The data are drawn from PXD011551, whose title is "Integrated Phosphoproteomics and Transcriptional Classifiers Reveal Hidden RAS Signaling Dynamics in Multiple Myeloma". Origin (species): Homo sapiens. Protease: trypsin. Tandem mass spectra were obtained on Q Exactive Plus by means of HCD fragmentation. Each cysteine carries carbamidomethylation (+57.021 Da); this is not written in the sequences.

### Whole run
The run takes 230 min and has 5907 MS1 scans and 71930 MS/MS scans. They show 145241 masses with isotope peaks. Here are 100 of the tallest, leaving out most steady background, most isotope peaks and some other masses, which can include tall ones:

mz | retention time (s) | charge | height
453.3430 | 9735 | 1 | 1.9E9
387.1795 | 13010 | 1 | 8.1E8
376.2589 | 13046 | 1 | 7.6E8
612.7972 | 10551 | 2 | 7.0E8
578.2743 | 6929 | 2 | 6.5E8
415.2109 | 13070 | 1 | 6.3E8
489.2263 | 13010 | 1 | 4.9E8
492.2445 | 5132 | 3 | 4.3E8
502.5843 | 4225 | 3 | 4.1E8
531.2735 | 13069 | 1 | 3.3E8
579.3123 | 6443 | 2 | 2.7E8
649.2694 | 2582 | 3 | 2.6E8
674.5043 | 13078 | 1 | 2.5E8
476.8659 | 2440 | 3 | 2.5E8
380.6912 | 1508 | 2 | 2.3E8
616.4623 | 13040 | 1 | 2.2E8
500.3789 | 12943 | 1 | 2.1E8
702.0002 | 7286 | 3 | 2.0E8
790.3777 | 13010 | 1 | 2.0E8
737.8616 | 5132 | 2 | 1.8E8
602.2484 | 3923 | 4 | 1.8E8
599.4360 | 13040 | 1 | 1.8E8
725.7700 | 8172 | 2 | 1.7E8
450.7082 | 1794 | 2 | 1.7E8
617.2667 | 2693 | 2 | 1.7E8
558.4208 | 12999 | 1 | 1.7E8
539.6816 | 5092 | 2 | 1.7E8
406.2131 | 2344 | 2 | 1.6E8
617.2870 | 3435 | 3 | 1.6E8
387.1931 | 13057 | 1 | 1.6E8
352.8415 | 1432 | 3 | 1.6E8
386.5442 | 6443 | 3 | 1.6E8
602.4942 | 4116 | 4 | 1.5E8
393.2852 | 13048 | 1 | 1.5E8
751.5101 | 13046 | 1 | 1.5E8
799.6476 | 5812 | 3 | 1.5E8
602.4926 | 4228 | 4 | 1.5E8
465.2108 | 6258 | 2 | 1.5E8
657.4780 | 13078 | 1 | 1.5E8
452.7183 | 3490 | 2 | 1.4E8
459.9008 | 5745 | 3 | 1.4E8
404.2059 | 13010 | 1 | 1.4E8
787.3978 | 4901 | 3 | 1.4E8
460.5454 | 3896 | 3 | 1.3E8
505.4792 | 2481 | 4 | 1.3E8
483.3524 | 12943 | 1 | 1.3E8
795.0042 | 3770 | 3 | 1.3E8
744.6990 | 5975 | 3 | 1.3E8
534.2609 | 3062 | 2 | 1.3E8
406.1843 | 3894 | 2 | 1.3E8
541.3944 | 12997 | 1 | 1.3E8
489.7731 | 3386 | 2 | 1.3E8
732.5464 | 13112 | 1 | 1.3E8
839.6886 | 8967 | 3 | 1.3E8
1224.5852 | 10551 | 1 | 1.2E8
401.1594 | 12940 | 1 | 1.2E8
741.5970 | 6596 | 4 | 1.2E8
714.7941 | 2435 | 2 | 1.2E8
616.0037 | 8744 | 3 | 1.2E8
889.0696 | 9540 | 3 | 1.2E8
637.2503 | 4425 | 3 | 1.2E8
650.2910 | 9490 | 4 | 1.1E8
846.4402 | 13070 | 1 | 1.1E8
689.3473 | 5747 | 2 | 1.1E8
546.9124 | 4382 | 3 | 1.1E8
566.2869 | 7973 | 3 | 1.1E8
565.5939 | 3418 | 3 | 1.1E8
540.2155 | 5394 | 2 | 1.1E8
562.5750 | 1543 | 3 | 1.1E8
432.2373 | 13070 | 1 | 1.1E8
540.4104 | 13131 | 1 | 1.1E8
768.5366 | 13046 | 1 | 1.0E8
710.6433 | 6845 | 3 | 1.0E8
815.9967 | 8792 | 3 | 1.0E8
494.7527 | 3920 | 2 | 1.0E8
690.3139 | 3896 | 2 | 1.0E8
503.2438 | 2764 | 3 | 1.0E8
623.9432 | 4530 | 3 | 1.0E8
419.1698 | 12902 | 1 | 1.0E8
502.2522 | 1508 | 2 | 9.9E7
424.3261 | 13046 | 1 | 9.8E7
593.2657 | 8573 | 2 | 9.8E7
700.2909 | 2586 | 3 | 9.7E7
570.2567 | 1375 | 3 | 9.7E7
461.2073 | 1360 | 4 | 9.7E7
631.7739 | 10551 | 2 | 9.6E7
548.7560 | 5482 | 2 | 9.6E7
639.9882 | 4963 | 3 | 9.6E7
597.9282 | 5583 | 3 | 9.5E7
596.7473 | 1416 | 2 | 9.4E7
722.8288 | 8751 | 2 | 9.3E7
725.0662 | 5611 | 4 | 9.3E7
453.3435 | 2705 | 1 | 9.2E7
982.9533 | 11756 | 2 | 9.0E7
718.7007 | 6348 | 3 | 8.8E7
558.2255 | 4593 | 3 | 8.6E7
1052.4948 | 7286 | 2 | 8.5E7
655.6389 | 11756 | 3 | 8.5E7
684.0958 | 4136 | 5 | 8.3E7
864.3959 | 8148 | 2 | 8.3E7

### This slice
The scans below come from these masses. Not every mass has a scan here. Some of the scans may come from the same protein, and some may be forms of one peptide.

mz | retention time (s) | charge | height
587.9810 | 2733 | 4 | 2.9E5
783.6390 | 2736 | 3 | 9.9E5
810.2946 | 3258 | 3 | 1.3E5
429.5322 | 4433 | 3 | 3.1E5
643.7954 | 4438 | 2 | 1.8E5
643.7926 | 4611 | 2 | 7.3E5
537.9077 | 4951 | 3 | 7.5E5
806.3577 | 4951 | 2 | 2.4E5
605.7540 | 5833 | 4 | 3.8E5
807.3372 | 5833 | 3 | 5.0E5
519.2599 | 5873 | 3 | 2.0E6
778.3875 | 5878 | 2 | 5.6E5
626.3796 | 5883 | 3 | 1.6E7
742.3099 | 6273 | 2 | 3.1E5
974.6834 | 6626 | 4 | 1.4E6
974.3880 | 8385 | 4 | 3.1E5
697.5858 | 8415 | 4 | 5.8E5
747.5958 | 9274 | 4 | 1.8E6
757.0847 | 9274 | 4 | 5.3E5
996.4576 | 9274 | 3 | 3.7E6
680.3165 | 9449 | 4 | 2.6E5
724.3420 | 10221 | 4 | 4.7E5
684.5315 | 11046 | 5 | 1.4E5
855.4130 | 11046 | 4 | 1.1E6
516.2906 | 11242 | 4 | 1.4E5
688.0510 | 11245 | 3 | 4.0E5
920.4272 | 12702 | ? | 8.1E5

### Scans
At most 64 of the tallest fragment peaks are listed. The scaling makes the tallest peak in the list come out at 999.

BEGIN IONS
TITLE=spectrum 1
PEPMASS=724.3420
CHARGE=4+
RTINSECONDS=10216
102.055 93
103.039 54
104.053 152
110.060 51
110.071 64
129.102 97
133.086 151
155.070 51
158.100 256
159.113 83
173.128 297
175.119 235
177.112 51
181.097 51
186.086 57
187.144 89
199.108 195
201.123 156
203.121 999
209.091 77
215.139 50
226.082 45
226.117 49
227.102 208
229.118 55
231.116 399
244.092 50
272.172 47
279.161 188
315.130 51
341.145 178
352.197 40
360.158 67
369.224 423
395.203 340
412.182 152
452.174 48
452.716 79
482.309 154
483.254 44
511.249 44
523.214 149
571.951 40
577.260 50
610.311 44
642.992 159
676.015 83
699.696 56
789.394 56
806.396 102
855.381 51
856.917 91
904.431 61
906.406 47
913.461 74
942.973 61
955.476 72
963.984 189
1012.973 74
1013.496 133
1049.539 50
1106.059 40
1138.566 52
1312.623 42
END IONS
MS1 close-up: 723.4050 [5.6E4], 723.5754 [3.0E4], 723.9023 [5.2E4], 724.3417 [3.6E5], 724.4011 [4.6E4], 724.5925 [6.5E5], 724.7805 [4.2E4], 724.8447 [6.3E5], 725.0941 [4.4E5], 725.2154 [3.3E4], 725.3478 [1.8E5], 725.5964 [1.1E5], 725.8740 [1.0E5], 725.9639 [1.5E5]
ID: MVEPENAVTITPLRPEDDYS[Phospho]PRER (90%)
Source protein: Protein scribble homolog (SCRIB, Q14160)
Fragment annotation: imm(E) = 102.055; imm(M) = 104.053; internal VT-CO = 173.128; y1 = 175.119; internal TP-H2O = 181.097; internal NA = 186.086; internal TI-CO = 187.144; internal TP = 199.108; internal VT = 201.123; a2 = 203.121; internal EP-H2O = 209.091; internal TI = 215.139; internal EN-H2O = 226.082; internal EP = 227.102; internal VE = 229.118; b2 = 231.116; internal EN = 244.092; y4++ = 279.161; internal ENA = 315.130; internal PEN = 341.145; b3 = 360.158; y6-H3PO4++ = 395.203; internal PENA = 412.182; y7-H3PO4++ = 452.716; internal PENAV = 511.249; y6-H3PO4 = 789.394; y13-H3PO4++ = 806.396; y13++ = 855.381; y14-H3PO4++ = 856.917; y7-H3PO4 = 904.431; y15-H3PO4++ = 913.461; y16-H3PO4++ = 963.984; y16++ = 1012.973; y19-H3PO4++ = 1106.059

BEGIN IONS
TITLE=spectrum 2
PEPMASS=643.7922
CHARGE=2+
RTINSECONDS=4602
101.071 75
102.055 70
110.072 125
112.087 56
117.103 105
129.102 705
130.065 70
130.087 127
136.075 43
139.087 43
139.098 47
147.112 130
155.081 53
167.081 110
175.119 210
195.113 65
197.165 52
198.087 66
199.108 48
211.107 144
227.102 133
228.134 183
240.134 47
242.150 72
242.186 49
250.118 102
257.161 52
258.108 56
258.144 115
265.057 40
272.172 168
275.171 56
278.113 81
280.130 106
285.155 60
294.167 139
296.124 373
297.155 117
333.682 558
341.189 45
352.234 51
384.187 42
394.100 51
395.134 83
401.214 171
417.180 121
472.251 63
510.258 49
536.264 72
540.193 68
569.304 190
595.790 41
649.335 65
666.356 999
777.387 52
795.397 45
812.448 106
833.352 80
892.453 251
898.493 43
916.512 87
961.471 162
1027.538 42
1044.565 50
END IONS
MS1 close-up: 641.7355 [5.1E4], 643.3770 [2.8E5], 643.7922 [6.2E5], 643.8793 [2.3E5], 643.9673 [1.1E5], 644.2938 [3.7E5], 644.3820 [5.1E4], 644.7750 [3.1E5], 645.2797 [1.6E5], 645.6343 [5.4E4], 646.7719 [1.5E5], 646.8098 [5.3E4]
ID: VQS[Phospho]PEPPAPER (99%)
Source protein: Protein scribble homolog (SCRIB, Q14160)
Fragment annotation: imm(Q) = 101.071; imm(E) = 102.055; imm(R-NH3) = 112.087; y1 = 175.119; internal PP = 195.113; internal PE-CO = 199.108; b2-NH3 = 211.107; internal PE = 227.102; b2 = 228.134; internal S[Phospho]P = 265.057; y5++ = 285.155; b3-H3PO4 = 297.155; y6++ = 333.682; y3-NH3 = 384.187; internal S[Phospho]PE = 394.100; b3 = 395.134; y3 = 401.214; y4 = 472.251; y5 = 569.304; y6-NH3 = 649.335; y6 = 666.356; y7-H2O = 777.387; y7 = 795.397; y8 = 892.453; y9-H3PO4 = 961.471

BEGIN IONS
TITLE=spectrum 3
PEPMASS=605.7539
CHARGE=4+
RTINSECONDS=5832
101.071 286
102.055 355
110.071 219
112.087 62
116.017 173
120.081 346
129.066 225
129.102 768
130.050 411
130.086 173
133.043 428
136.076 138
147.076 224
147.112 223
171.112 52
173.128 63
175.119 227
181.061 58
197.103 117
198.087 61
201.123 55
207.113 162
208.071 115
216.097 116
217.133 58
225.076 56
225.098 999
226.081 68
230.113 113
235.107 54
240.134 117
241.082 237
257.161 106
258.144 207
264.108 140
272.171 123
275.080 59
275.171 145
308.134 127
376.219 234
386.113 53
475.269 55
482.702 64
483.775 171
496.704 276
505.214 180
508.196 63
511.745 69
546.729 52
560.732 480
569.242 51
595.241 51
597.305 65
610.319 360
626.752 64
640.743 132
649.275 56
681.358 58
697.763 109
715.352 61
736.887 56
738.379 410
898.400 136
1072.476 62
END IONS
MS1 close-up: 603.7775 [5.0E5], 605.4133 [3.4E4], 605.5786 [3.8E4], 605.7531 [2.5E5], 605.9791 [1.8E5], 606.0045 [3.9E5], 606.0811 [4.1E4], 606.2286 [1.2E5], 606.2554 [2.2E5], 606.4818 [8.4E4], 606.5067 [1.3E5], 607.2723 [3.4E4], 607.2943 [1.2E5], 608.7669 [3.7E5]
ID: SHT[Phospho]GERPFQCNQCGASFTQK (95%)
Source protein: Zinc finger protein Aiolos (IKZF3, Q9UKT9) (or a close relative)
Fragment annotation: imm(Q) = 101.071; imm(E) = 102.055; imm(H) = 110.071; imm(R-NH3) = 112.087; imm(F) = 120.081; internal GA = 129.066; y1-H2O = 129.102; y1-NH3 = 130.086; imm(C(cam)) = 133.043; y1 = 147.112; a2 = 197.103; internal GAS-H2O = 198.087; internal SF-CO = 207.113; internal GAS = 216.097; b2 = 225.098; internal TQ = 230.113; internal SF = 235.107; y2-H2O = 257.161; y2-NH3 = 258.144; internal CN = 275.080; y2 = 275.171; b3-H3PO4 = 308.134; y3 = 376.219; b8++ = 496.704; y9-NH3++ = 505.214; b12+++ = 508.196; b9-H3PO4++ = 511.745; b9++ = 560.732; y5 = 610.319; b10++ = 640.743; y6 = 681.358; b11++ = 697.763; y7 = 738.379; y8 = 898.400

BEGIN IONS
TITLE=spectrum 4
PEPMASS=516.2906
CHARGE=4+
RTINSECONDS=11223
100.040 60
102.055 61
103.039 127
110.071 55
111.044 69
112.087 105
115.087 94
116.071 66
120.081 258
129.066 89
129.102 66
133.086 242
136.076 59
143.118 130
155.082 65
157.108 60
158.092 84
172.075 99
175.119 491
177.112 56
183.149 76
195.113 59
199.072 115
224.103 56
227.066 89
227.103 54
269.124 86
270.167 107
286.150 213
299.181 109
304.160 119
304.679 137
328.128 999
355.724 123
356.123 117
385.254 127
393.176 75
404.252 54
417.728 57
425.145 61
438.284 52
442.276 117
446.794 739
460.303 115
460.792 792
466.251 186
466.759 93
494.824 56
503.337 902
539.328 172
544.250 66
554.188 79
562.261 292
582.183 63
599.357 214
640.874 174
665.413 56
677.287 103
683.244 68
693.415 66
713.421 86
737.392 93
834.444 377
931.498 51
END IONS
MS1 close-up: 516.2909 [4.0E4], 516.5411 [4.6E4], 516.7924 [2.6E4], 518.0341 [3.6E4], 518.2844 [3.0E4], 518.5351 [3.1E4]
ID: RGGGLRLPLLPPES[Phospho]PGPLR (99%)
Source protein: Protein scribble homolog (SCRIB, Q14160)
Fragment annotation: imm(E) = 102.055; imm(R-NH3) = 112.087; y1-H2O = 157.108; y1-NH3 = 158.092; y1 = 175.119; y5++ = 270.167; b6++ = 299.181; y6-H3PO4++ = 304.679; b7++ = 355.724; y3 = 385.254; b8++ = 404.252; y8-H3PO4++ = 417.728; y4 = 442.276; b9++ = 460.792; y9-H3PO4++ = 466.251; y5 = 539.328; b7-NH3 = 693.415; b14-H3PO4++ = 713.421; y7-H3PO4 = 737.392; y8-H3PO4 = 834.444; y9-H3PO4 = 931.498

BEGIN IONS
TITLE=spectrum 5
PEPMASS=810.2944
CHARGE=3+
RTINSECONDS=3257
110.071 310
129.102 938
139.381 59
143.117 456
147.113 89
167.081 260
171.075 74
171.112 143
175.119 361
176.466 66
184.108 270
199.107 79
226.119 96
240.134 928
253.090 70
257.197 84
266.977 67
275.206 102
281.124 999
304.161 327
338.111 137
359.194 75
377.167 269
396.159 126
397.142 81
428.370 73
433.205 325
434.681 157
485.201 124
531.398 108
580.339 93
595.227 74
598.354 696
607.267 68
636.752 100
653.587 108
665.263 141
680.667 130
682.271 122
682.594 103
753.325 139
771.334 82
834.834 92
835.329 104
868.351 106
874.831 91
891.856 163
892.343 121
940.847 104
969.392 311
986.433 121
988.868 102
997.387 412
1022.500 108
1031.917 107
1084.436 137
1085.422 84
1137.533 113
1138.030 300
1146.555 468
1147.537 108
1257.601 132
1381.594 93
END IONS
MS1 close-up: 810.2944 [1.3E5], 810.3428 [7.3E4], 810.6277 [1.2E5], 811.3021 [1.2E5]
ID: GLS[Phospho]PNNSGHDSTDTDS[Phospho]NHEER (99%)
Source protein: Zinc finger protein Aiolos (IKZF3, Q9UKT9)
Fragment annotation: imm(H) = 110.071; a2 = 143.117; b2 = 171.112; y1 = 175.119; b3-H3PO4 = 240.134; internal HD = 253.090; y2 = 304.161; b3 = 338.111; y6-H3PO4++ = 377.167; internal NSGH = 396.159; y3 = 433.205; y7-H3PO4++ = 434.681; y8-H3PO4++ = 485.201; y11-H3PO4++ = 636.752; y6-H3PO4 = 753.325; y15-H3PO4++ = 834.834; y15-H3PO4++ isotope = 835.329; y7-H3PO4 = 868.351; y16-H3PO4++ = 891.856; y8-H3PO4 = 969.392; y18-H3PO4++ = 997.387; y9-H3PO4 = 1084.436

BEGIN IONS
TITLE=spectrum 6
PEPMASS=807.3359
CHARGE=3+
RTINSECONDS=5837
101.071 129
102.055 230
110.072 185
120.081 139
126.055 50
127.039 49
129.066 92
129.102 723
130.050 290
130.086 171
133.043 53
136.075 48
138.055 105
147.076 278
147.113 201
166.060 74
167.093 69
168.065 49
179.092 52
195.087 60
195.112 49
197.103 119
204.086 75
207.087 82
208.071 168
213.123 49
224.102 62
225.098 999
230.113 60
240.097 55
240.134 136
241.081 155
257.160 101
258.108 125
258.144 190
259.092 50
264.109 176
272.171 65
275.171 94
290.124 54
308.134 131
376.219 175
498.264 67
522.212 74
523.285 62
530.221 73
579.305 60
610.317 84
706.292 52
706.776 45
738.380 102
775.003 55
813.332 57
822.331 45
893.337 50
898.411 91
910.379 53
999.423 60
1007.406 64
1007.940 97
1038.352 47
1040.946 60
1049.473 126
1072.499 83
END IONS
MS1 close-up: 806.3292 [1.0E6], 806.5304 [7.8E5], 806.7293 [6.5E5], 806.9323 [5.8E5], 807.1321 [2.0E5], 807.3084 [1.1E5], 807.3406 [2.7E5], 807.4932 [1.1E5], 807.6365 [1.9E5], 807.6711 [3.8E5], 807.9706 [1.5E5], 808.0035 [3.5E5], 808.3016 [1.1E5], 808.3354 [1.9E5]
The same neutral mass as scan 3, at another charge and at about the same time. Recurring here: that scan's b2, y1, y2, y3, y5, y7 and y8.
ID: SHT[Phospho]GERPFQCNQCGASFTQK (90%)
Source protein: Zinc finger protein Aiolos (IKZF3, Q9UKT9) (or a close relative)
Fragment annotation: imm(Q) = 101.071; imm(E) = 102.055; imm(H) = 110.072; imm(F) = 120.081; internal GA = 129.066; y1-H2O = 129.102; y1-NH3 = 130.086; imm(C(cam)) = 133.043; y1 = 147.113; a2 = 197.103; b2-H2O = 207.087; b2 = 225.098; internal TQ = 230.113; y2-H2O = 257.160; y2-NH3 = 258.144; y2 = 275.171; b3-H3PO4 = 308.134; y3 = 376.219; y4 = 523.285; y5 = 610.317; y12-NH3++ = 706.292; y7 = 738.380; y8 = 898.411; y17-NH3++ = 999.423; y17++ = 1007.940; y18-H3PO4++ = 1049.473

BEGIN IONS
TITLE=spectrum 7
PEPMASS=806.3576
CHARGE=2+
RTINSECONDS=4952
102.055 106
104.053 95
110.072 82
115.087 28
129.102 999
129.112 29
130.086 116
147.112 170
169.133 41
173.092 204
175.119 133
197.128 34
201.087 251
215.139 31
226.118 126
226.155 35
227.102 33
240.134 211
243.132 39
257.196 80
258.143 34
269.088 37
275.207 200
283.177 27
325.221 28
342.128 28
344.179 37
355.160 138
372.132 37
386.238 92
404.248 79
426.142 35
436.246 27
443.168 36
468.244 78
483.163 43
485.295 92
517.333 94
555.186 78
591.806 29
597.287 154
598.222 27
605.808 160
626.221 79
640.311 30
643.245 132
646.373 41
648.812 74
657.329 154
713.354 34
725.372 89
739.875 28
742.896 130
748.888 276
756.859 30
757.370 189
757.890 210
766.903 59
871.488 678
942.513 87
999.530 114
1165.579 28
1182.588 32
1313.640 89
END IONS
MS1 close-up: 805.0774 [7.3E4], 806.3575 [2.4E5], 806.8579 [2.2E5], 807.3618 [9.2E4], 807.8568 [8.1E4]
ID: AEMS[Phospho]NGAPQELEKK (99%)
Source protein: Zinc finger protein Aiolos (IKZF3, Q9UKT9)
Fragment annotation: imm(E) = 102.055; imm(M) = 104.053; y1-H2O = 129.102; y1-NH3 = 130.086; y1 = 147.112; a2 = 173.092; b2 = 201.087; internal EL-CO = 215.139; internal PQ = 226.118; internal EK-H2O = 240.134; internal EL = 243.132; y2-H2O = 257.196; internal EK = 258.143; y2 = 275.207; internal PQE = 355.160; y3-H2O = 386.238; y3 = 404.248; y7++ = 436.246; internal PQEL = 468.244; y4 = 517.333; y11-H3PO4++ = 591.806; internal PQELE = 597.287; b7-H3PO4 = 643.245; y5 = 646.373; y12-H3PO4++ = 657.329; prec-H3PO4++ = 757.370; y7 = 871.488; y8 = 942.513; y12-H3PO4 = 1313.640

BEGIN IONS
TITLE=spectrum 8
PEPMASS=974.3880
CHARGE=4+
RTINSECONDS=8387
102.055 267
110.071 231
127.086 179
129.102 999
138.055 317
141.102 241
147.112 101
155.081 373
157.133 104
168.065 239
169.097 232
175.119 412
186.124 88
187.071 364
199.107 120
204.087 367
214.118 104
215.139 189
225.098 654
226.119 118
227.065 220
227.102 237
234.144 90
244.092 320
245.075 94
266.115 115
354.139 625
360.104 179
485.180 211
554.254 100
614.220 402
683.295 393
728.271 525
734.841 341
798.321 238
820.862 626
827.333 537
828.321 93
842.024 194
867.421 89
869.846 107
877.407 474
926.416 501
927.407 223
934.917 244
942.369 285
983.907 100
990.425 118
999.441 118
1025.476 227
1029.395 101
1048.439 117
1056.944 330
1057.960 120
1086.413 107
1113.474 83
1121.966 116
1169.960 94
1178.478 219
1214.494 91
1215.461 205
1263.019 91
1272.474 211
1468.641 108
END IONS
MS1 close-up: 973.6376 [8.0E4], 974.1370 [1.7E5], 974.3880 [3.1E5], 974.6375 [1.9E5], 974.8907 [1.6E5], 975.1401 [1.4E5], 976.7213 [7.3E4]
ID: SHEMENVDSGEGPANEDEDIGDDS[Phospho]MKVKDEYSER selected as M+1 (95%); else SHEMENVDSGEGPAN[Deamidated]EDEDIGDDS[Phospho]MKVKDEYSER (5%)
Deamidation and a 13C precursor both add about 1 Da.
Source protein: Zinc finger protein Aiolos (IKZF3, Q9UKT9)
Fragment annotation under the best match: imm(E) = 102.055; imm(H) = 110.071; internal GP-CO = 127.086; internal PA-CO = 141.102; internal GP = 155.081; internal PA = 169.097; y1 = 175.119; internal NV-CO = 186.124; internal GE = 187.071; internal NV = 214.118; b2 = 225.098; internal GPA = 226.119; internal ED-H2O = 227.065; internal EN = 244.092; internal ED = 245.075; b3 = 354.139; internal DED = 360.104; b4 = 485.180; y4 = 554.254; b5 = 614.220; y5 = 683.295; b6 = 728.271; y12-H3PO4++ = 734.841; y6 = 798.321; y14-H3PO4++ = 820.862; b7 = 827.333; y14++ = 869.846; y15-H3PO4++ = 877.407; y7 = 926.416; y16-H3PO4++ = 934.917; b8 = 942.369; y16++ = 983.907; y17-H3PO4++ = 999.441; y8 = 1025.476; b9 = 1029.395; y17++ = 1048.439; y18-H3PO4++ = 1056.944; b10 = 1086.413; y20-H3PO4++ = 1178.478; b11 = 1215.461; y21++ = 1263.019; b12 = 1272.474

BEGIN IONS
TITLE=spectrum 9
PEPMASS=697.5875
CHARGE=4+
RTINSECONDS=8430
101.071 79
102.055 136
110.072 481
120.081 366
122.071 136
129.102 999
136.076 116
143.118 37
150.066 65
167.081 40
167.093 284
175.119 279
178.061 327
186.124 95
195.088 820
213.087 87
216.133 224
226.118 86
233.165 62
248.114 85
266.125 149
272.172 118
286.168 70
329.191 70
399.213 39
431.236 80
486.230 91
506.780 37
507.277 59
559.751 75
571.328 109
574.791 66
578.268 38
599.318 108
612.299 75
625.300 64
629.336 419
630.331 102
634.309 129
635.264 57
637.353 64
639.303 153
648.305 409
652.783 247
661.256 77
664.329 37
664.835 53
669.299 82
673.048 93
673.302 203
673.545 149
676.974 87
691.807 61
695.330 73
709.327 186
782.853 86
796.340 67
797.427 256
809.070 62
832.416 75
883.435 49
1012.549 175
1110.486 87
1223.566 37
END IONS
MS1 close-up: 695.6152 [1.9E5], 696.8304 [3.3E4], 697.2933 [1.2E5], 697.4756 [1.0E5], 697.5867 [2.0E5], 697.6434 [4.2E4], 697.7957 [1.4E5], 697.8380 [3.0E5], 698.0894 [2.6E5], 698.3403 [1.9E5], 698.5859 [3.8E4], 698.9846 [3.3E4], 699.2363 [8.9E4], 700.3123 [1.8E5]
ID: GHAGNPRDPTDEGIFISKVS[Phospho]PTGAAGR (90%)
Source protein: Protein scribble homolog (SCRIB, Q14160)
Fragment annotation: imm(E) = 102.055; imm(H) = 110.072; imm(F) = 120.081; a2 = 167.093; y1 = 175.119; b2 = 195.088; internal DP = 213.087; internal SK = 216.133; b3-H2O = 248.114; b3 = 266.125; y9-H3PO4++ = 399.213; y5 = 431.236; y11-H3PO4++ = 506.780; b11++ = 559.751; y7 = 629.336; b13++ = 652.783; b14++ = 709.327; b15++ = 782.853; y8 = 796.340; y9-H3PO4 = 797.427; y11-H3PO4 = 1012.549

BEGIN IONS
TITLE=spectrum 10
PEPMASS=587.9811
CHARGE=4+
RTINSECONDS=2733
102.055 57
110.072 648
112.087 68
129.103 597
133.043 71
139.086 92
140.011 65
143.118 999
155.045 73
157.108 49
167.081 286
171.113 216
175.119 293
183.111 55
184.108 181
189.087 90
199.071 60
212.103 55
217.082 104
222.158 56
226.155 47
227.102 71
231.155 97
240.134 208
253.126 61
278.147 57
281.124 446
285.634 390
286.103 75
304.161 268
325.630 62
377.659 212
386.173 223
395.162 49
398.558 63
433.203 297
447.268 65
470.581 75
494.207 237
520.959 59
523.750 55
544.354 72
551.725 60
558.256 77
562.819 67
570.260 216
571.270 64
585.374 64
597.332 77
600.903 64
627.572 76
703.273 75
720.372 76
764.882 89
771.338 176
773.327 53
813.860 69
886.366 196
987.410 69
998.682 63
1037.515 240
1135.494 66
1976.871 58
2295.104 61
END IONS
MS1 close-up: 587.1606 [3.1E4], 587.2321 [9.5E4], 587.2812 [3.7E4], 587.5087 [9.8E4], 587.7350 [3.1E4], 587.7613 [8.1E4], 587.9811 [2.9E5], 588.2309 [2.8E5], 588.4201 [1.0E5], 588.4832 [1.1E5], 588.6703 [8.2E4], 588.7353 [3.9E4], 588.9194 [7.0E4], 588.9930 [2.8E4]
Relative to scan 5, this peptide measures about 79.97 Da lighter. Shared peaks include that scan's b2, y1, y2 and y3.
ID: GLS[Phospho]PNNSGHDSTDTDSNHEER (85%); else GLSPNNS[Phospho]GHDSTDTDSNHEER (15%)
Localization is not certain.
Source protein: Zinc finger protein Aiolos (IKZF3, Q9UKT9)
Fragment annotation under the best match: imm(E) = 102.055; imm(H) = 110.072; imm(R-NH3) = 112.087; a2 = 143.118; y1-H2O = 157.108; b2 = 171.113; y1 = 175.119; internal PN-CO = 184.108; internal ST = 189.087; internal TD-H2O = 199.071; internal PN = 212.103; internal TD = 217.082; b3-H3PO4 = 240.134; y4++ = 285.634; y2 = 304.161; y6-NH3++ = 377.659; y6++ = 386.173; y3 = 433.203; y8++ = 494.207; y9++ = 551.725; y4 = 570.260; y16+++ = 600.903; y12++ = 703.273; y6 = 771.338; y7 = 886.366; y8 = 987.410

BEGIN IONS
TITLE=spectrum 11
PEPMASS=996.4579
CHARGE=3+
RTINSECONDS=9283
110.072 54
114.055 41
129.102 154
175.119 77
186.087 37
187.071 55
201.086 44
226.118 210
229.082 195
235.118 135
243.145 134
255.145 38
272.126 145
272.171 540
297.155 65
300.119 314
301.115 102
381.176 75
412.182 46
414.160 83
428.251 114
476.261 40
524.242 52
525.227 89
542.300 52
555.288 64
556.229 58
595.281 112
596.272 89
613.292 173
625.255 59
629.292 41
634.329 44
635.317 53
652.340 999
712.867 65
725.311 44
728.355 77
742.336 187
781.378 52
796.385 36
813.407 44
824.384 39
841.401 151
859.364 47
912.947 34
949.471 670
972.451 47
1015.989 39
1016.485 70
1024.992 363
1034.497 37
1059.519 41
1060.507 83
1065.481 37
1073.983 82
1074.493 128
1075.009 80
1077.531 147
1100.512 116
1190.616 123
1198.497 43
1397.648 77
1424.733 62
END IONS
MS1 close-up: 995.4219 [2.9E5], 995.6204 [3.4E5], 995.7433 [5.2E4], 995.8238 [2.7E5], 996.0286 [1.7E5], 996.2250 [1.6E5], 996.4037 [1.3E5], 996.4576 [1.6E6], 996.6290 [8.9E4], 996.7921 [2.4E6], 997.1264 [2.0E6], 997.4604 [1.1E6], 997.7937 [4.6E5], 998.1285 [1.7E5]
ID: [Acetyl]-ADANKAEVPGATGGDS[Phospho]PHLQPAEPPGEPR (90%); else [Acetyl]-ADANKAEVPGAT[Phospho]GGDSPHLQPAEPPGEPR (10%)
Localization is not certain.
Source protein: Myelin expression factor 2 (MYEF2, Q9P2K5)
Fragment annotation under the best match: imm(H) = 110.072; b1 = 114.055; y1 = 175.119; internal AN = 186.087; internal DA = 187.071; a2 = 201.086; internal QP = 226.118; b2 = 229.082; internal PH = 235.118; internal NK = 243.145; y2-NH3 = 255.145; a3 = 272.126; y2 = 272.171; internal QPA = 297.155; b3 = 300.119; internal DAN = 301.115; internal EPPG = 381.176; b4 = 414.160; internal KAEV = 428.251; internal PHLQ = 476.261; b5-H2O = 524.242; b5-NH3 = 525.227; y5 = 555.288; b6-H2O = 595.281; b6-NH3 = 596.272; b6 = 613.292; y6-H2O = 634.329; y6-NH3 = 635.317; y6 = 652.340; y13++ = 712.867; b7-NH3 = 725.311; b7 = 742.336; y7 = 781.378; a8 = 813.407; b8-NH3 = 824.384; b8 = 841.401; y9 = 949.471; y21-H3PO4++ = 1024.992; y10-H2O = 1059.519; y10-NH3 = 1060.507; y21++ = 1073.983; y21++ isotope = 1074.493; y10 = 1077.531; y11 = 1190.616; y13 = 1424.733

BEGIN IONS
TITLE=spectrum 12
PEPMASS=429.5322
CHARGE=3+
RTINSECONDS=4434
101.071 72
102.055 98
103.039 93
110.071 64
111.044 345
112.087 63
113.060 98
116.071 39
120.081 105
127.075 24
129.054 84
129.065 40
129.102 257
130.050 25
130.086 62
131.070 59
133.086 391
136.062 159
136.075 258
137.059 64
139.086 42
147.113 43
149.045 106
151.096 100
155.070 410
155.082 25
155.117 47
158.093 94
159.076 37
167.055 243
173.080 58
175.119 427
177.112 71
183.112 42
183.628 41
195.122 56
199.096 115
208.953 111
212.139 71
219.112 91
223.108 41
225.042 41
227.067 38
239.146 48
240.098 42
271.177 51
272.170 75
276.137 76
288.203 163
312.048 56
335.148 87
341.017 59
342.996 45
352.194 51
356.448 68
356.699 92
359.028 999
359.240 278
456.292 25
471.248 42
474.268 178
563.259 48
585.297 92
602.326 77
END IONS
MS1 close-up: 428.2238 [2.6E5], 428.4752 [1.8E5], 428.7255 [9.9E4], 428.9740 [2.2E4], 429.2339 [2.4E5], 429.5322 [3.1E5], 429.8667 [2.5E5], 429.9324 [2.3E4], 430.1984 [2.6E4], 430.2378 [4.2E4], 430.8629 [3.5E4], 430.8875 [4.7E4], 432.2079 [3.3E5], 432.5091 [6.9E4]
ID: M[Oxidation]KS[Phospho]LEQDALR (99%)
Source protein: Protein scribble homolog (SCRIB, Q14160)
Fragment annotation: imm(Q) = 101.071; imm(E) = 102.055; imm(R-NH3) = 112.087; y1-NH3 = 158.093; b3-H3PO4++ = 173.080; y1 = 175.119; b2-CH4SO = 212.139; y2-NH3 = 271.177; b2 = 276.137; y2 = 288.203; y3 = 359.240; y4 = 474.268; y5-NH3 = 585.297; y5 = 602.326

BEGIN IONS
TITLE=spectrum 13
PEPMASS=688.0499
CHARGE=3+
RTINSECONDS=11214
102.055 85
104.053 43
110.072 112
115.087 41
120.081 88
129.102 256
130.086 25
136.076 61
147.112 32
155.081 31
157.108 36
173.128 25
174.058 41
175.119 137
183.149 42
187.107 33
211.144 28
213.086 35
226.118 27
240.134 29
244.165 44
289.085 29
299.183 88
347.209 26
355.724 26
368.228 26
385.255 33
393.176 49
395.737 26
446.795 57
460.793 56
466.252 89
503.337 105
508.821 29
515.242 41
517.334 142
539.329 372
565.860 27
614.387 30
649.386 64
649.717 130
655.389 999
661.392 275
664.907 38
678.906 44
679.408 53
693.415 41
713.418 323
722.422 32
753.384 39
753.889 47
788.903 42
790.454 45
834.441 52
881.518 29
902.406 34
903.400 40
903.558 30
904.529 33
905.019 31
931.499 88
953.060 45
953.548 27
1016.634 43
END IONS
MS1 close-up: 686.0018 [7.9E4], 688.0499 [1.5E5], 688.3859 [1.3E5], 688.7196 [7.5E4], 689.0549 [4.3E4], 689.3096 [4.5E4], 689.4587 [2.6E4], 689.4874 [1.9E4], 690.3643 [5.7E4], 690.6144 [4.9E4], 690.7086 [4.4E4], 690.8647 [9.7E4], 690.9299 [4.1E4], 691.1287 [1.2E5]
Same neutral mass as scan 4, in a different charge state and at about the same time. Shared peaks include scan 4's b6++, b7++, b9++, y1, y3 and y5.
ID: RGGGLRLPLLPPES[Phospho]PGPLR (99%)
Source protein: Protein scribble homolog (SCRIB, Q14160)
Fragment annotation: imm(E) = 102.055; internal PG = 155.081; y1-H2O = 157.108; y1 = 175.119; internal LP-CO = 183.149; internal LP = 211.144; b6++ = 299.183; b7-NH3++ = 347.209; b7++ = 355.724; y3-NH3 = 368.228; y3 = 385.255; b8-NH3++ = 395.737; b9++ = 460.793; y9-H3PO4++ = 466.252; b10-NH3++ = 508.821; y9++ = 515.242; b10++ = 517.334; y5 = 539.329; b11++ = 565.860; b12++ = 614.387; prec-H3PO4+++ = 655.389; b13++ = 678.906; b13++ isotope = 679.408; b7-NH3 = 693.415; b14-H3PO4++ = 713.418; b14-NH3++ = 753.889; y8-H3PO4 = 834.441; b9-NH3 = 903.558; y18-H3PO4++ = 904.529; y9-H3PO4 = 931.499; b10-NH3 = 1016.634

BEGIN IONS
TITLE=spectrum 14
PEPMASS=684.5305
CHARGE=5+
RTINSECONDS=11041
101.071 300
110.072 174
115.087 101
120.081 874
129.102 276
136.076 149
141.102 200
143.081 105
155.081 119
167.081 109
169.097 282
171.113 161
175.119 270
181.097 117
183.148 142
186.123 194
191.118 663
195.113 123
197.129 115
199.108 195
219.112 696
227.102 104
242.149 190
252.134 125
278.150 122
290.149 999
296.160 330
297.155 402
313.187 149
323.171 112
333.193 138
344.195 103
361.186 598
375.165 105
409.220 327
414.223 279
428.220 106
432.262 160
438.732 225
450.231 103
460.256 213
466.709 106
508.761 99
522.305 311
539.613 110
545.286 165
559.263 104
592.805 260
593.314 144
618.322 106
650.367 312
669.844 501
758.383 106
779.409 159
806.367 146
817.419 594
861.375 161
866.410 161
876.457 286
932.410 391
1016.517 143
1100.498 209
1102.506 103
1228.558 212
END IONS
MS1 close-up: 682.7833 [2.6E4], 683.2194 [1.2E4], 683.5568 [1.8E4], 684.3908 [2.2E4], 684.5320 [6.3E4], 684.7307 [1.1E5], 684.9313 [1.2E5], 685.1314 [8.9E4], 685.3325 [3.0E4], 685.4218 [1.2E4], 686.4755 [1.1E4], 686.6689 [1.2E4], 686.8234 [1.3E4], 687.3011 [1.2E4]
ID: AFAAVPTSHPPEDAPAQPPTPGPAAS[Phospho]PEQLSFR (90%)
Source protein: Protein scribble homolog (SCRIB, Q14160)
Fragment annotation: imm(Q) = 101.071; imm(H) = 110.072; internal AA-CO = 115.087; imm(F) = 120.081; internal AP-CO = 141.102; internal AA = 143.081; internal PG = 155.081; internal AP = 169.097; internal AV = 171.113; y1 = 175.119; internal PT-H2O = 181.097; a2 = 191.118; internal PP = 195.113; internal VP = 197.129; internal PT = 199.108; b2 = 219.112; internal PE = 227.102; internal QL = 242.149; internal PGP = 252.134; internal PPT-H2O = 278.150; b3 = 290.149; internal PPT = 296.160; internal PAQ = 297.155; internal QPP = 323.171; a4 = 333.193; b4 = 361.186; y3 = 409.220; a5 = 432.262; y7++ = 438.732; b5 = 460.256; y9-H3PO4++ = 508.761; y4 = 522.305; y11-H3PO4++ = 592.805; y5 = 650.367; y13-H3PO4++ = 669.844; y6 = 779.409; y16-H3PO4++ = 817.419; y16++ = 866.410; y7 = 876.457; y9-H3PO4 = 1016.517

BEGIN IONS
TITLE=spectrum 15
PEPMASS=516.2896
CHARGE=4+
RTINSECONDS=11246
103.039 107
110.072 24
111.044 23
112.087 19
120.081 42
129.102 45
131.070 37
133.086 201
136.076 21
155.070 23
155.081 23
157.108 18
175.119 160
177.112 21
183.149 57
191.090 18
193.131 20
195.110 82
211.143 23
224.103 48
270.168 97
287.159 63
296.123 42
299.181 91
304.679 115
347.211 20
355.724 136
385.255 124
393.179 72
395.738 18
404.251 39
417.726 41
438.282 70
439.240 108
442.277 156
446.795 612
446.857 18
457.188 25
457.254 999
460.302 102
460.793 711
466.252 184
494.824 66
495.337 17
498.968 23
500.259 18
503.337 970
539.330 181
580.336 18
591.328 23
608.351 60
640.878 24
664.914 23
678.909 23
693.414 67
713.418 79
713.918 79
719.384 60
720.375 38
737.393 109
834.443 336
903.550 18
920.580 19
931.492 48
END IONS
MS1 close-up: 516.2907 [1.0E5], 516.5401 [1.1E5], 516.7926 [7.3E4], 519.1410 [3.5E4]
Same neutral mass as scan 13, in a different charge state. Shared peaks include scan 13's b6++, b7++, b9++, b13++, y1, y3 and y5.
ID: RGGGLRLPLLPPES[Phospho]PGPLR (99%)
Source protein: Protein scribble homolog (SCRIB, Q14160)
Fragment annotation: imm(R-NH3) = 112.087; internal PG = 155.081; y1-H2O = 157.108; y1 = 175.119; internal LP-CO = 183.149; y3++ = 193.131; internal LP = 211.143; y5++ = 270.168; b6++ = 299.181; y6-H3PO4++ = 304.679; b7-NH3++ = 347.211; b7++ = 355.724; y3 = 385.255; b8-NH3++ = 395.738; b8++ = 404.251; y8-H3PO4++ = 417.726; y4 = 442.277; b9++ = 460.793; y9-H3PO4++ = 466.252; y5 = 539.330; b6-NH3 = 580.336; y6-H3PO4 = 608.351; b13++ = 678.909; b7-NH3 = 693.414; b14-H3PO4++ = 713.418; b14-H3PO4++ isotope = 713.918; y7-H3PO4 = 737.393; y8-H3PO4 = 834.443; b9-NH3 = 903.550; b9 = 920.580; y9-H3PO4 = 931.492

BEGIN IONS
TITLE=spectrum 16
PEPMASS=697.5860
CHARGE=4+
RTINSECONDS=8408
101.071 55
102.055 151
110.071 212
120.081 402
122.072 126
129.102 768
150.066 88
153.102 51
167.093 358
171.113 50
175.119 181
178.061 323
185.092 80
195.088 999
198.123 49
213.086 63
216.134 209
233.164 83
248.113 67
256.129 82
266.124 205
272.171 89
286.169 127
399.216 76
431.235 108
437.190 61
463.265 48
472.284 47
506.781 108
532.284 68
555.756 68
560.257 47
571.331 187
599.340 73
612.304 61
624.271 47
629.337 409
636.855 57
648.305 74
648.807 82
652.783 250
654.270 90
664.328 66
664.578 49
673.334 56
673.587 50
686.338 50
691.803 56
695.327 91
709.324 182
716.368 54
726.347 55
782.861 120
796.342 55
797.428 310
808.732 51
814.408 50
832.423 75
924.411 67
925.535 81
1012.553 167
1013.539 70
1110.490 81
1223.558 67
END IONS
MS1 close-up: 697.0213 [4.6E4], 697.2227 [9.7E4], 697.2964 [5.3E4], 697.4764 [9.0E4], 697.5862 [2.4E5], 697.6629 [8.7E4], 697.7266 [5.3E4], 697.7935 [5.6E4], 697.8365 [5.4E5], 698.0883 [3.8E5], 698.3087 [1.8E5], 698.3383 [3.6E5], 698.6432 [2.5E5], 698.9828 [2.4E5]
Same precursor as scan 9 and at about the same time. The peaks in common include that scan's b3, b13++, b14++, b15++, y1, y5, y7 and y8.
ID: GHAGNPRDPTDEGIFISKVS[Phospho]PTGAAGR (99%)
Source protein: Protein scribble homolog (SCRIB, Q14160)
Fragment annotation: imm(E) = 102.055; imm(H) = 110.071; imm(F) = 120.081; a2 = 167.093; internal GI = 171.113; y1 = 175.119; internal DP-CO = 185.092; b2 = 195.088; internal SK-H2O = 198.123; internal DP = 213.086; internal SK = 216.134; b3-H2O = 248.113; internal PTG = 256.129; b3 = 266.124; y9-H3PO4++ = 399.216; y5 = 431.235; b5 = 437.190; y10-H3PO4++ = 463.265; y11-H3PO4++ = 506.781; y6 = 532.284; y12++ = 612.304; b12++ = 624.271; y7 = 629.337; y13-H3PO4++ = 636.855; b13++ = 652.783; b14++ = 709.324; b15++ = 782.861; y8 = 796.342; y9-H3PO4 = 797.428; y11-H3PO4 = 1012.553

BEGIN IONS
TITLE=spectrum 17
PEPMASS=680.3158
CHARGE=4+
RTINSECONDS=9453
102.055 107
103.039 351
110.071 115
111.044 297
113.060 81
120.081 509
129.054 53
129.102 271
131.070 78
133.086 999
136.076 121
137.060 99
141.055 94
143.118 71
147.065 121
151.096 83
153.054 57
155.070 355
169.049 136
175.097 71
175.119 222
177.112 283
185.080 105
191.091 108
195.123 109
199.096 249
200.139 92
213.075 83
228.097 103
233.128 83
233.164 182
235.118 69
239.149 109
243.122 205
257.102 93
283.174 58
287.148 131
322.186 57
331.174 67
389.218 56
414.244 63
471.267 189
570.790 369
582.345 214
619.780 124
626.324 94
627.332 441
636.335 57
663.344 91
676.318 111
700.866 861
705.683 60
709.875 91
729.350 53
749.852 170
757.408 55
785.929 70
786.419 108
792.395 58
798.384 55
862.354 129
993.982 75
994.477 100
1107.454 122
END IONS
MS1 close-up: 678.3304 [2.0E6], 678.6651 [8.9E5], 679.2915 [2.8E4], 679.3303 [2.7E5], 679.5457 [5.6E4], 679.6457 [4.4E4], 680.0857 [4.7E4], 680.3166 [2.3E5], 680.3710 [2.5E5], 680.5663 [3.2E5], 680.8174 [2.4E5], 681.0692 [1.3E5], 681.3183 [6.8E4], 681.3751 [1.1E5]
ID: GSTPYKGDDEGIFISRVS[Phospho]EEGPAAR (70%); else GSTPYKGDDEGIFIS[Phospho]RVSEEGPAAR (20%)
Localization is not certain.
Source protein: Protein scribble homolog (SCRIB, Q14160)
Fragment annotation under the best match: imm(E) = 102.055; imm(F) = 120.081; imm(Y) = 136.076; y1 = 175.119; b3-H2O = 228.097; internal PYK = 389.218; y4 = 414.244; y5 = 471.267; y11-H3PO4++ = 570.790; y11++ = 619.780; y12-H3PO4++ = 627.332; y12++ = 676.318; y13-H3PO4++ = 700.866; y7 = 729.350; y13++ = 749.852; y14-H3PO4++ = 757.408; y19-H3PO4++ = 993.982; y19-H3PO4++ isotope = 994.477; b11 = 1107.454

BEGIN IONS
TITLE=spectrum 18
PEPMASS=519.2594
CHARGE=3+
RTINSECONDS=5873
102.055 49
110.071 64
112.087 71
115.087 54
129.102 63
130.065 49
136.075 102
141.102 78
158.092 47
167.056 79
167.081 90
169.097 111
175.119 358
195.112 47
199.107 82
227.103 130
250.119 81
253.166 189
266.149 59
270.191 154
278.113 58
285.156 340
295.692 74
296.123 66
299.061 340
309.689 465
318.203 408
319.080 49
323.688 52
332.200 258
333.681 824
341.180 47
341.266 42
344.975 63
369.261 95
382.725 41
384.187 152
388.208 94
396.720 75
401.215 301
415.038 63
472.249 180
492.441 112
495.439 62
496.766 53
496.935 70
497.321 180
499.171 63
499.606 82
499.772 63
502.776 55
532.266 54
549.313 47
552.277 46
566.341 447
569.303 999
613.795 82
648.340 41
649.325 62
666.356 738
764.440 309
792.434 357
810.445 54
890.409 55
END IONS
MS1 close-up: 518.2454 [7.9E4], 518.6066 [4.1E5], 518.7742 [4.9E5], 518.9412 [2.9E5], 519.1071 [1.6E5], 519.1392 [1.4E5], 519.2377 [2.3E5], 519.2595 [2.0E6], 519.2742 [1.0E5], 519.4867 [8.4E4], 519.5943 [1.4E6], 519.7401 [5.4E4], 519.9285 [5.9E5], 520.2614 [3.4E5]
Relative to scan 2, the neutral mass is about 269.19 Da heavier. Shared peaks include scan 2's y1, y3, y4, y5, y5++, y6 and y6++. Shifted by that mass: that scan's b2 to 497.321 (b4 here).
ID: LRVQS[Phospho]PEPPAPER (99%)
Source protein: Protein scribble homolog (SCRIB, Q14160)
Fragment annotation: imm(E) = 102.055; imm(R-NH3) = 112.087; internal PA-CO = 141.102; y1-NH3 = 158.092; internal PA = 169.097; y1 = 175.119; internal PP = 195.112; internal PE-CO = 199.107; internal PE = 227.103; b2-NH3 = 253.166; internal PPA = 266.149; b2 = 270.191; y5++ = 285.156; b6-H3PO4++ = 332.200; y6++ = 333.681; a3 = 341.266; b3 = 369.261; y3-NH3 = 384.187; b7-H3PO4++ = 396.720; y3 = 401.215; y4 = 472.249; b4 = 497.321; y5-NH3 = 552.277; b5-H3PO4 = 566.341; y5 = 569.303; y6-H2O = 648.340; y6-NH3 = 649.325; y6 = 666.356; b7-H3PO4 = 792.434; b7 = 890.409

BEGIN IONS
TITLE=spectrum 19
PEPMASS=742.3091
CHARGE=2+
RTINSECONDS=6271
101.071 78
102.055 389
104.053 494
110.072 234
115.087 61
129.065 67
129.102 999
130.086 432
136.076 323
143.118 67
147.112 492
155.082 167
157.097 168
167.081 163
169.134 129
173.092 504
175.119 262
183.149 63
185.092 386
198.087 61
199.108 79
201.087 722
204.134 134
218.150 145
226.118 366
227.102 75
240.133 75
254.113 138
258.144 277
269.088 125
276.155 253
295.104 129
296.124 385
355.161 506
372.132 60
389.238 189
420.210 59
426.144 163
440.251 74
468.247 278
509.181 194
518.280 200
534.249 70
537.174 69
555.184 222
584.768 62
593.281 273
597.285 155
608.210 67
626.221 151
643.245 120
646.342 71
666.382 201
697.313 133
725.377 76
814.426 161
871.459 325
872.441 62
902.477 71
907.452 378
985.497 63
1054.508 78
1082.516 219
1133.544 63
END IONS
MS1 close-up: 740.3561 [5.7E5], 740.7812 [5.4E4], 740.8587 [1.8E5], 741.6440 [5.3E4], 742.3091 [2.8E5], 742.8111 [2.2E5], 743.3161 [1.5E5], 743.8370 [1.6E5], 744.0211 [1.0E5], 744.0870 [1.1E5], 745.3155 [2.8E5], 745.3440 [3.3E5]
Relative to scan 7, this peptide measures about 128.10 Da lighter. Shared peaks include scan 7's b2 and y1. Moved by the same mass: that scan's y3 to 276.155 (y2 here), y4 to 389.238 (y3 here), y5 to 518.280 (y4 here), y8 to 814.426 (y7 here).
ID: AEMS[Phospho]NGAPQELEK (99%)
Source protein: Zinc finger protein Aiolos (IKZF3, Q9UKT9)
Fragment annotation: imm(Q) = 101.071; imm(E) = 102.055; imm(M) = 104.053; y1-H2O = 129.102; y1-NH3 = 130.086; y1 = 147.112; a2 = 173.092; b2 = 201.087; internal GAP = 226.118; y2-H2O = 258.144; y2 = 276.155; internal PQE = 355.161; y3 = 389.238; internal PQEL = 468.247; y4 = 518.280; y11-H3PO4++ = 593.281; internal PQELE = 597.285; b7-H3PO4 = 643.245; y5 = 646.342; y6-H2O = 725.377; y7 = 814.426; y9 = 985.497; y10-H3PO4 = 1054.508

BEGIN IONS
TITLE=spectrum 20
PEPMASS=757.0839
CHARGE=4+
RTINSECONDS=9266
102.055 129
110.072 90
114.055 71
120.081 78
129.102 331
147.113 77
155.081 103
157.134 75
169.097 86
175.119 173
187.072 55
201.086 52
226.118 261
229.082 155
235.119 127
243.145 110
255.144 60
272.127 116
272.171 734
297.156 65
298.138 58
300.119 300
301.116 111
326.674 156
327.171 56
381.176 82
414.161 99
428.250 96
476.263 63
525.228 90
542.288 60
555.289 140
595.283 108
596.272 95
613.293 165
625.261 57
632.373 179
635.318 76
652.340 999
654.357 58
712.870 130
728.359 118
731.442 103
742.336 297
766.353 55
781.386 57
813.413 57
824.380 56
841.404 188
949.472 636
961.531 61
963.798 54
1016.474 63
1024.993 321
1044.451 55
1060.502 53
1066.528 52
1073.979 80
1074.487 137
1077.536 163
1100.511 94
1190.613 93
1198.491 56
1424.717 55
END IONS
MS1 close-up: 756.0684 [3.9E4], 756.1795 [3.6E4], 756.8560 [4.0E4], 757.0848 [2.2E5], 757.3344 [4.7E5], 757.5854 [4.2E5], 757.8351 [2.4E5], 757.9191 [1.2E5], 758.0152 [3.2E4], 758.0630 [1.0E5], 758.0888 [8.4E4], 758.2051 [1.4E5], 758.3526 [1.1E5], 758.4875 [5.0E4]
Relative to scan 11, this peptide measures about 37.95 Da heavier. The peaks in common include scan 11's y5, y6, y7, y9, y10, y11, y13 and y13++.
ID: ADANKAEVPGAT[Phospho]GGDS[Phospho]PHLQPAEPPGEPR (90%)
Source protein: Myelin expression factor 2 (MYEF2, Q9P2K5)
Fragment annotation: imm(E) = 102.055; imm(H) = 110.072; internal PG = 155.081; internal PA = 169.097; y1 = 175.119; b2 = 187.072; internal AE = 201.086; internal QP = 226.118; internal PH = 235.119; internal NK = 243.145; y2-NH3 = 255.144; y2 = 272.171; internal QPA = 297.156; internal PAE = 298.138; internal DAN = 301.116; y6++ = 326.674; internal EPPG = 381.176; internal KAEV = 428.250; internal PHLQ = 476.263; y5 = 555.289; y6-NH3 = 635.318; y6 = 652.340; y13++ = 712.870; y7 = 781.386; y9 = 949.472; y10-NH3 = 1060.502; b22-H3PO4++ = 1073.979; b22-H3PO4++ isotope = 1074.487; y10 = 1077.536; y11 = 1190.613; y13 = 1424.717

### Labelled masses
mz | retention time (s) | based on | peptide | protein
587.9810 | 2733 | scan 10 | GLS[Phospho]PNNSGHDSTDTDSNHEER (site uncertain) | IKZF3
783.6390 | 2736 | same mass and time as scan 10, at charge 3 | GLS[Phospho]PNNSGHDSTDTDSNHEER (site uncertain) | IKZF3
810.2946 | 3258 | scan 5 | GLS[Phospho]PNNSGHDSTDTDS[Phospho]NHEER | IKZF3
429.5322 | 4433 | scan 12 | M[Oxidation]KS[Phospho]LEQDALR | SCRIB
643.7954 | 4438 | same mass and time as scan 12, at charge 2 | M[Oxidation]KS[Phospho]LEQDALR | SCRIB
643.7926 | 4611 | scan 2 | VQS[Phospho]PEPPAPER | SCRIB
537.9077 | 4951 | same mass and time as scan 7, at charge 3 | AEMS[Phospho]NGAPQELEKK | IKZF3
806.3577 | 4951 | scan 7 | AEMS[Phospho]NGAPQELEKK | IKZF3
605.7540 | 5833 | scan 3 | SHT[Phospho]GERPFQCNQCGASFTQK | IKZF3 (or a close relative)
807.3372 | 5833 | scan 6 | SHT[Phospho]GERPFQCNQCGASFTQK | IKZF3 (or a close relative)
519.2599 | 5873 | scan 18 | LRVQS[Phospho]PEPPAPER | SCRIB
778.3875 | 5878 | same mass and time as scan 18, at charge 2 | LRVQS[Phospho]PEPPAPER | SCRIB
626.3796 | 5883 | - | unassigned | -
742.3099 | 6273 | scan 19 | AEMS[Phospho]NGAPQELEK | IKZF3
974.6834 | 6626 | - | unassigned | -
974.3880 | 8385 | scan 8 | SHEMENVDSGEGPANEDEDIGDDS[Phospho]MKVKDEYSER selected as M+1 | IKZF3
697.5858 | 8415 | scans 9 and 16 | GHAGNPRDPTDEGIFISKVS[Phospho]PTGAAGR | SCRIB
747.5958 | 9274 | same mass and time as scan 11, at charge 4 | [Acetyl]-ADANKAEVPGATGGDS[Phospho]PHLQPAEPPGEPR (site uncertain) | MYEF2
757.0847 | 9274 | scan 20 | ADANKAEVPGAT[Phospho]GGDS[Phospho]PHLQPAEPPGEPR | MYEF2
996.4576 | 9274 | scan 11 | [Acetyl]-ADANKAEVPGATGGDS[Phospho]PHLQPAEPPGEPR (site uncertain) | MYEF2
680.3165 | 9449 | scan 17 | GSTPYKGDDEGIFISRVS[Phospho]EEGPAAR (site uncertain) | SCRIB
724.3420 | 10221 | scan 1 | MVEPENAVTITPLRPEDDYS[Phospho]PRER | SCRIB
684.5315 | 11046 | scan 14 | AFAAVPTSHPPEDAPAQPPTPGPAAS[Phospho]PEQLSFR | SCRIB
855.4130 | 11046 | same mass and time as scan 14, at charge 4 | AFAAVPTSHPPEDAPAQPPTPGPAAS[Phospho]PEQLSFR | SCRIB
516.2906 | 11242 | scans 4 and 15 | RGGGLRLPLLPPES[Phospho]PGPLR | SCRIB
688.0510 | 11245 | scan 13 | RGGGLRLPLLPPES[Phospho]PGPLR | SCRIB
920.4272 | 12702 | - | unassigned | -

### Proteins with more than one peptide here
- Scans 1, 2, 4, 9, 12, 13, 14, 15, 16, 17 and 18: 8 peptides of Protein scribble homolog (SCRIB, Q14160). These scans cover residues 747-771, 816-858, 1121-1147, 1323-1355, 1471-1483 and 1506-1515 of its 1655 residues.
- Scans 3, 5, 6, 7, 8, 10 and 19: 5 peptides of Zinc finger protein Aiolos (IKZF3, Q9UKT9). These scans cover residues 34-67, 139-158, 349-362 and 376-396 of its 509 residues. 1 of the peptides could also come from a close relative.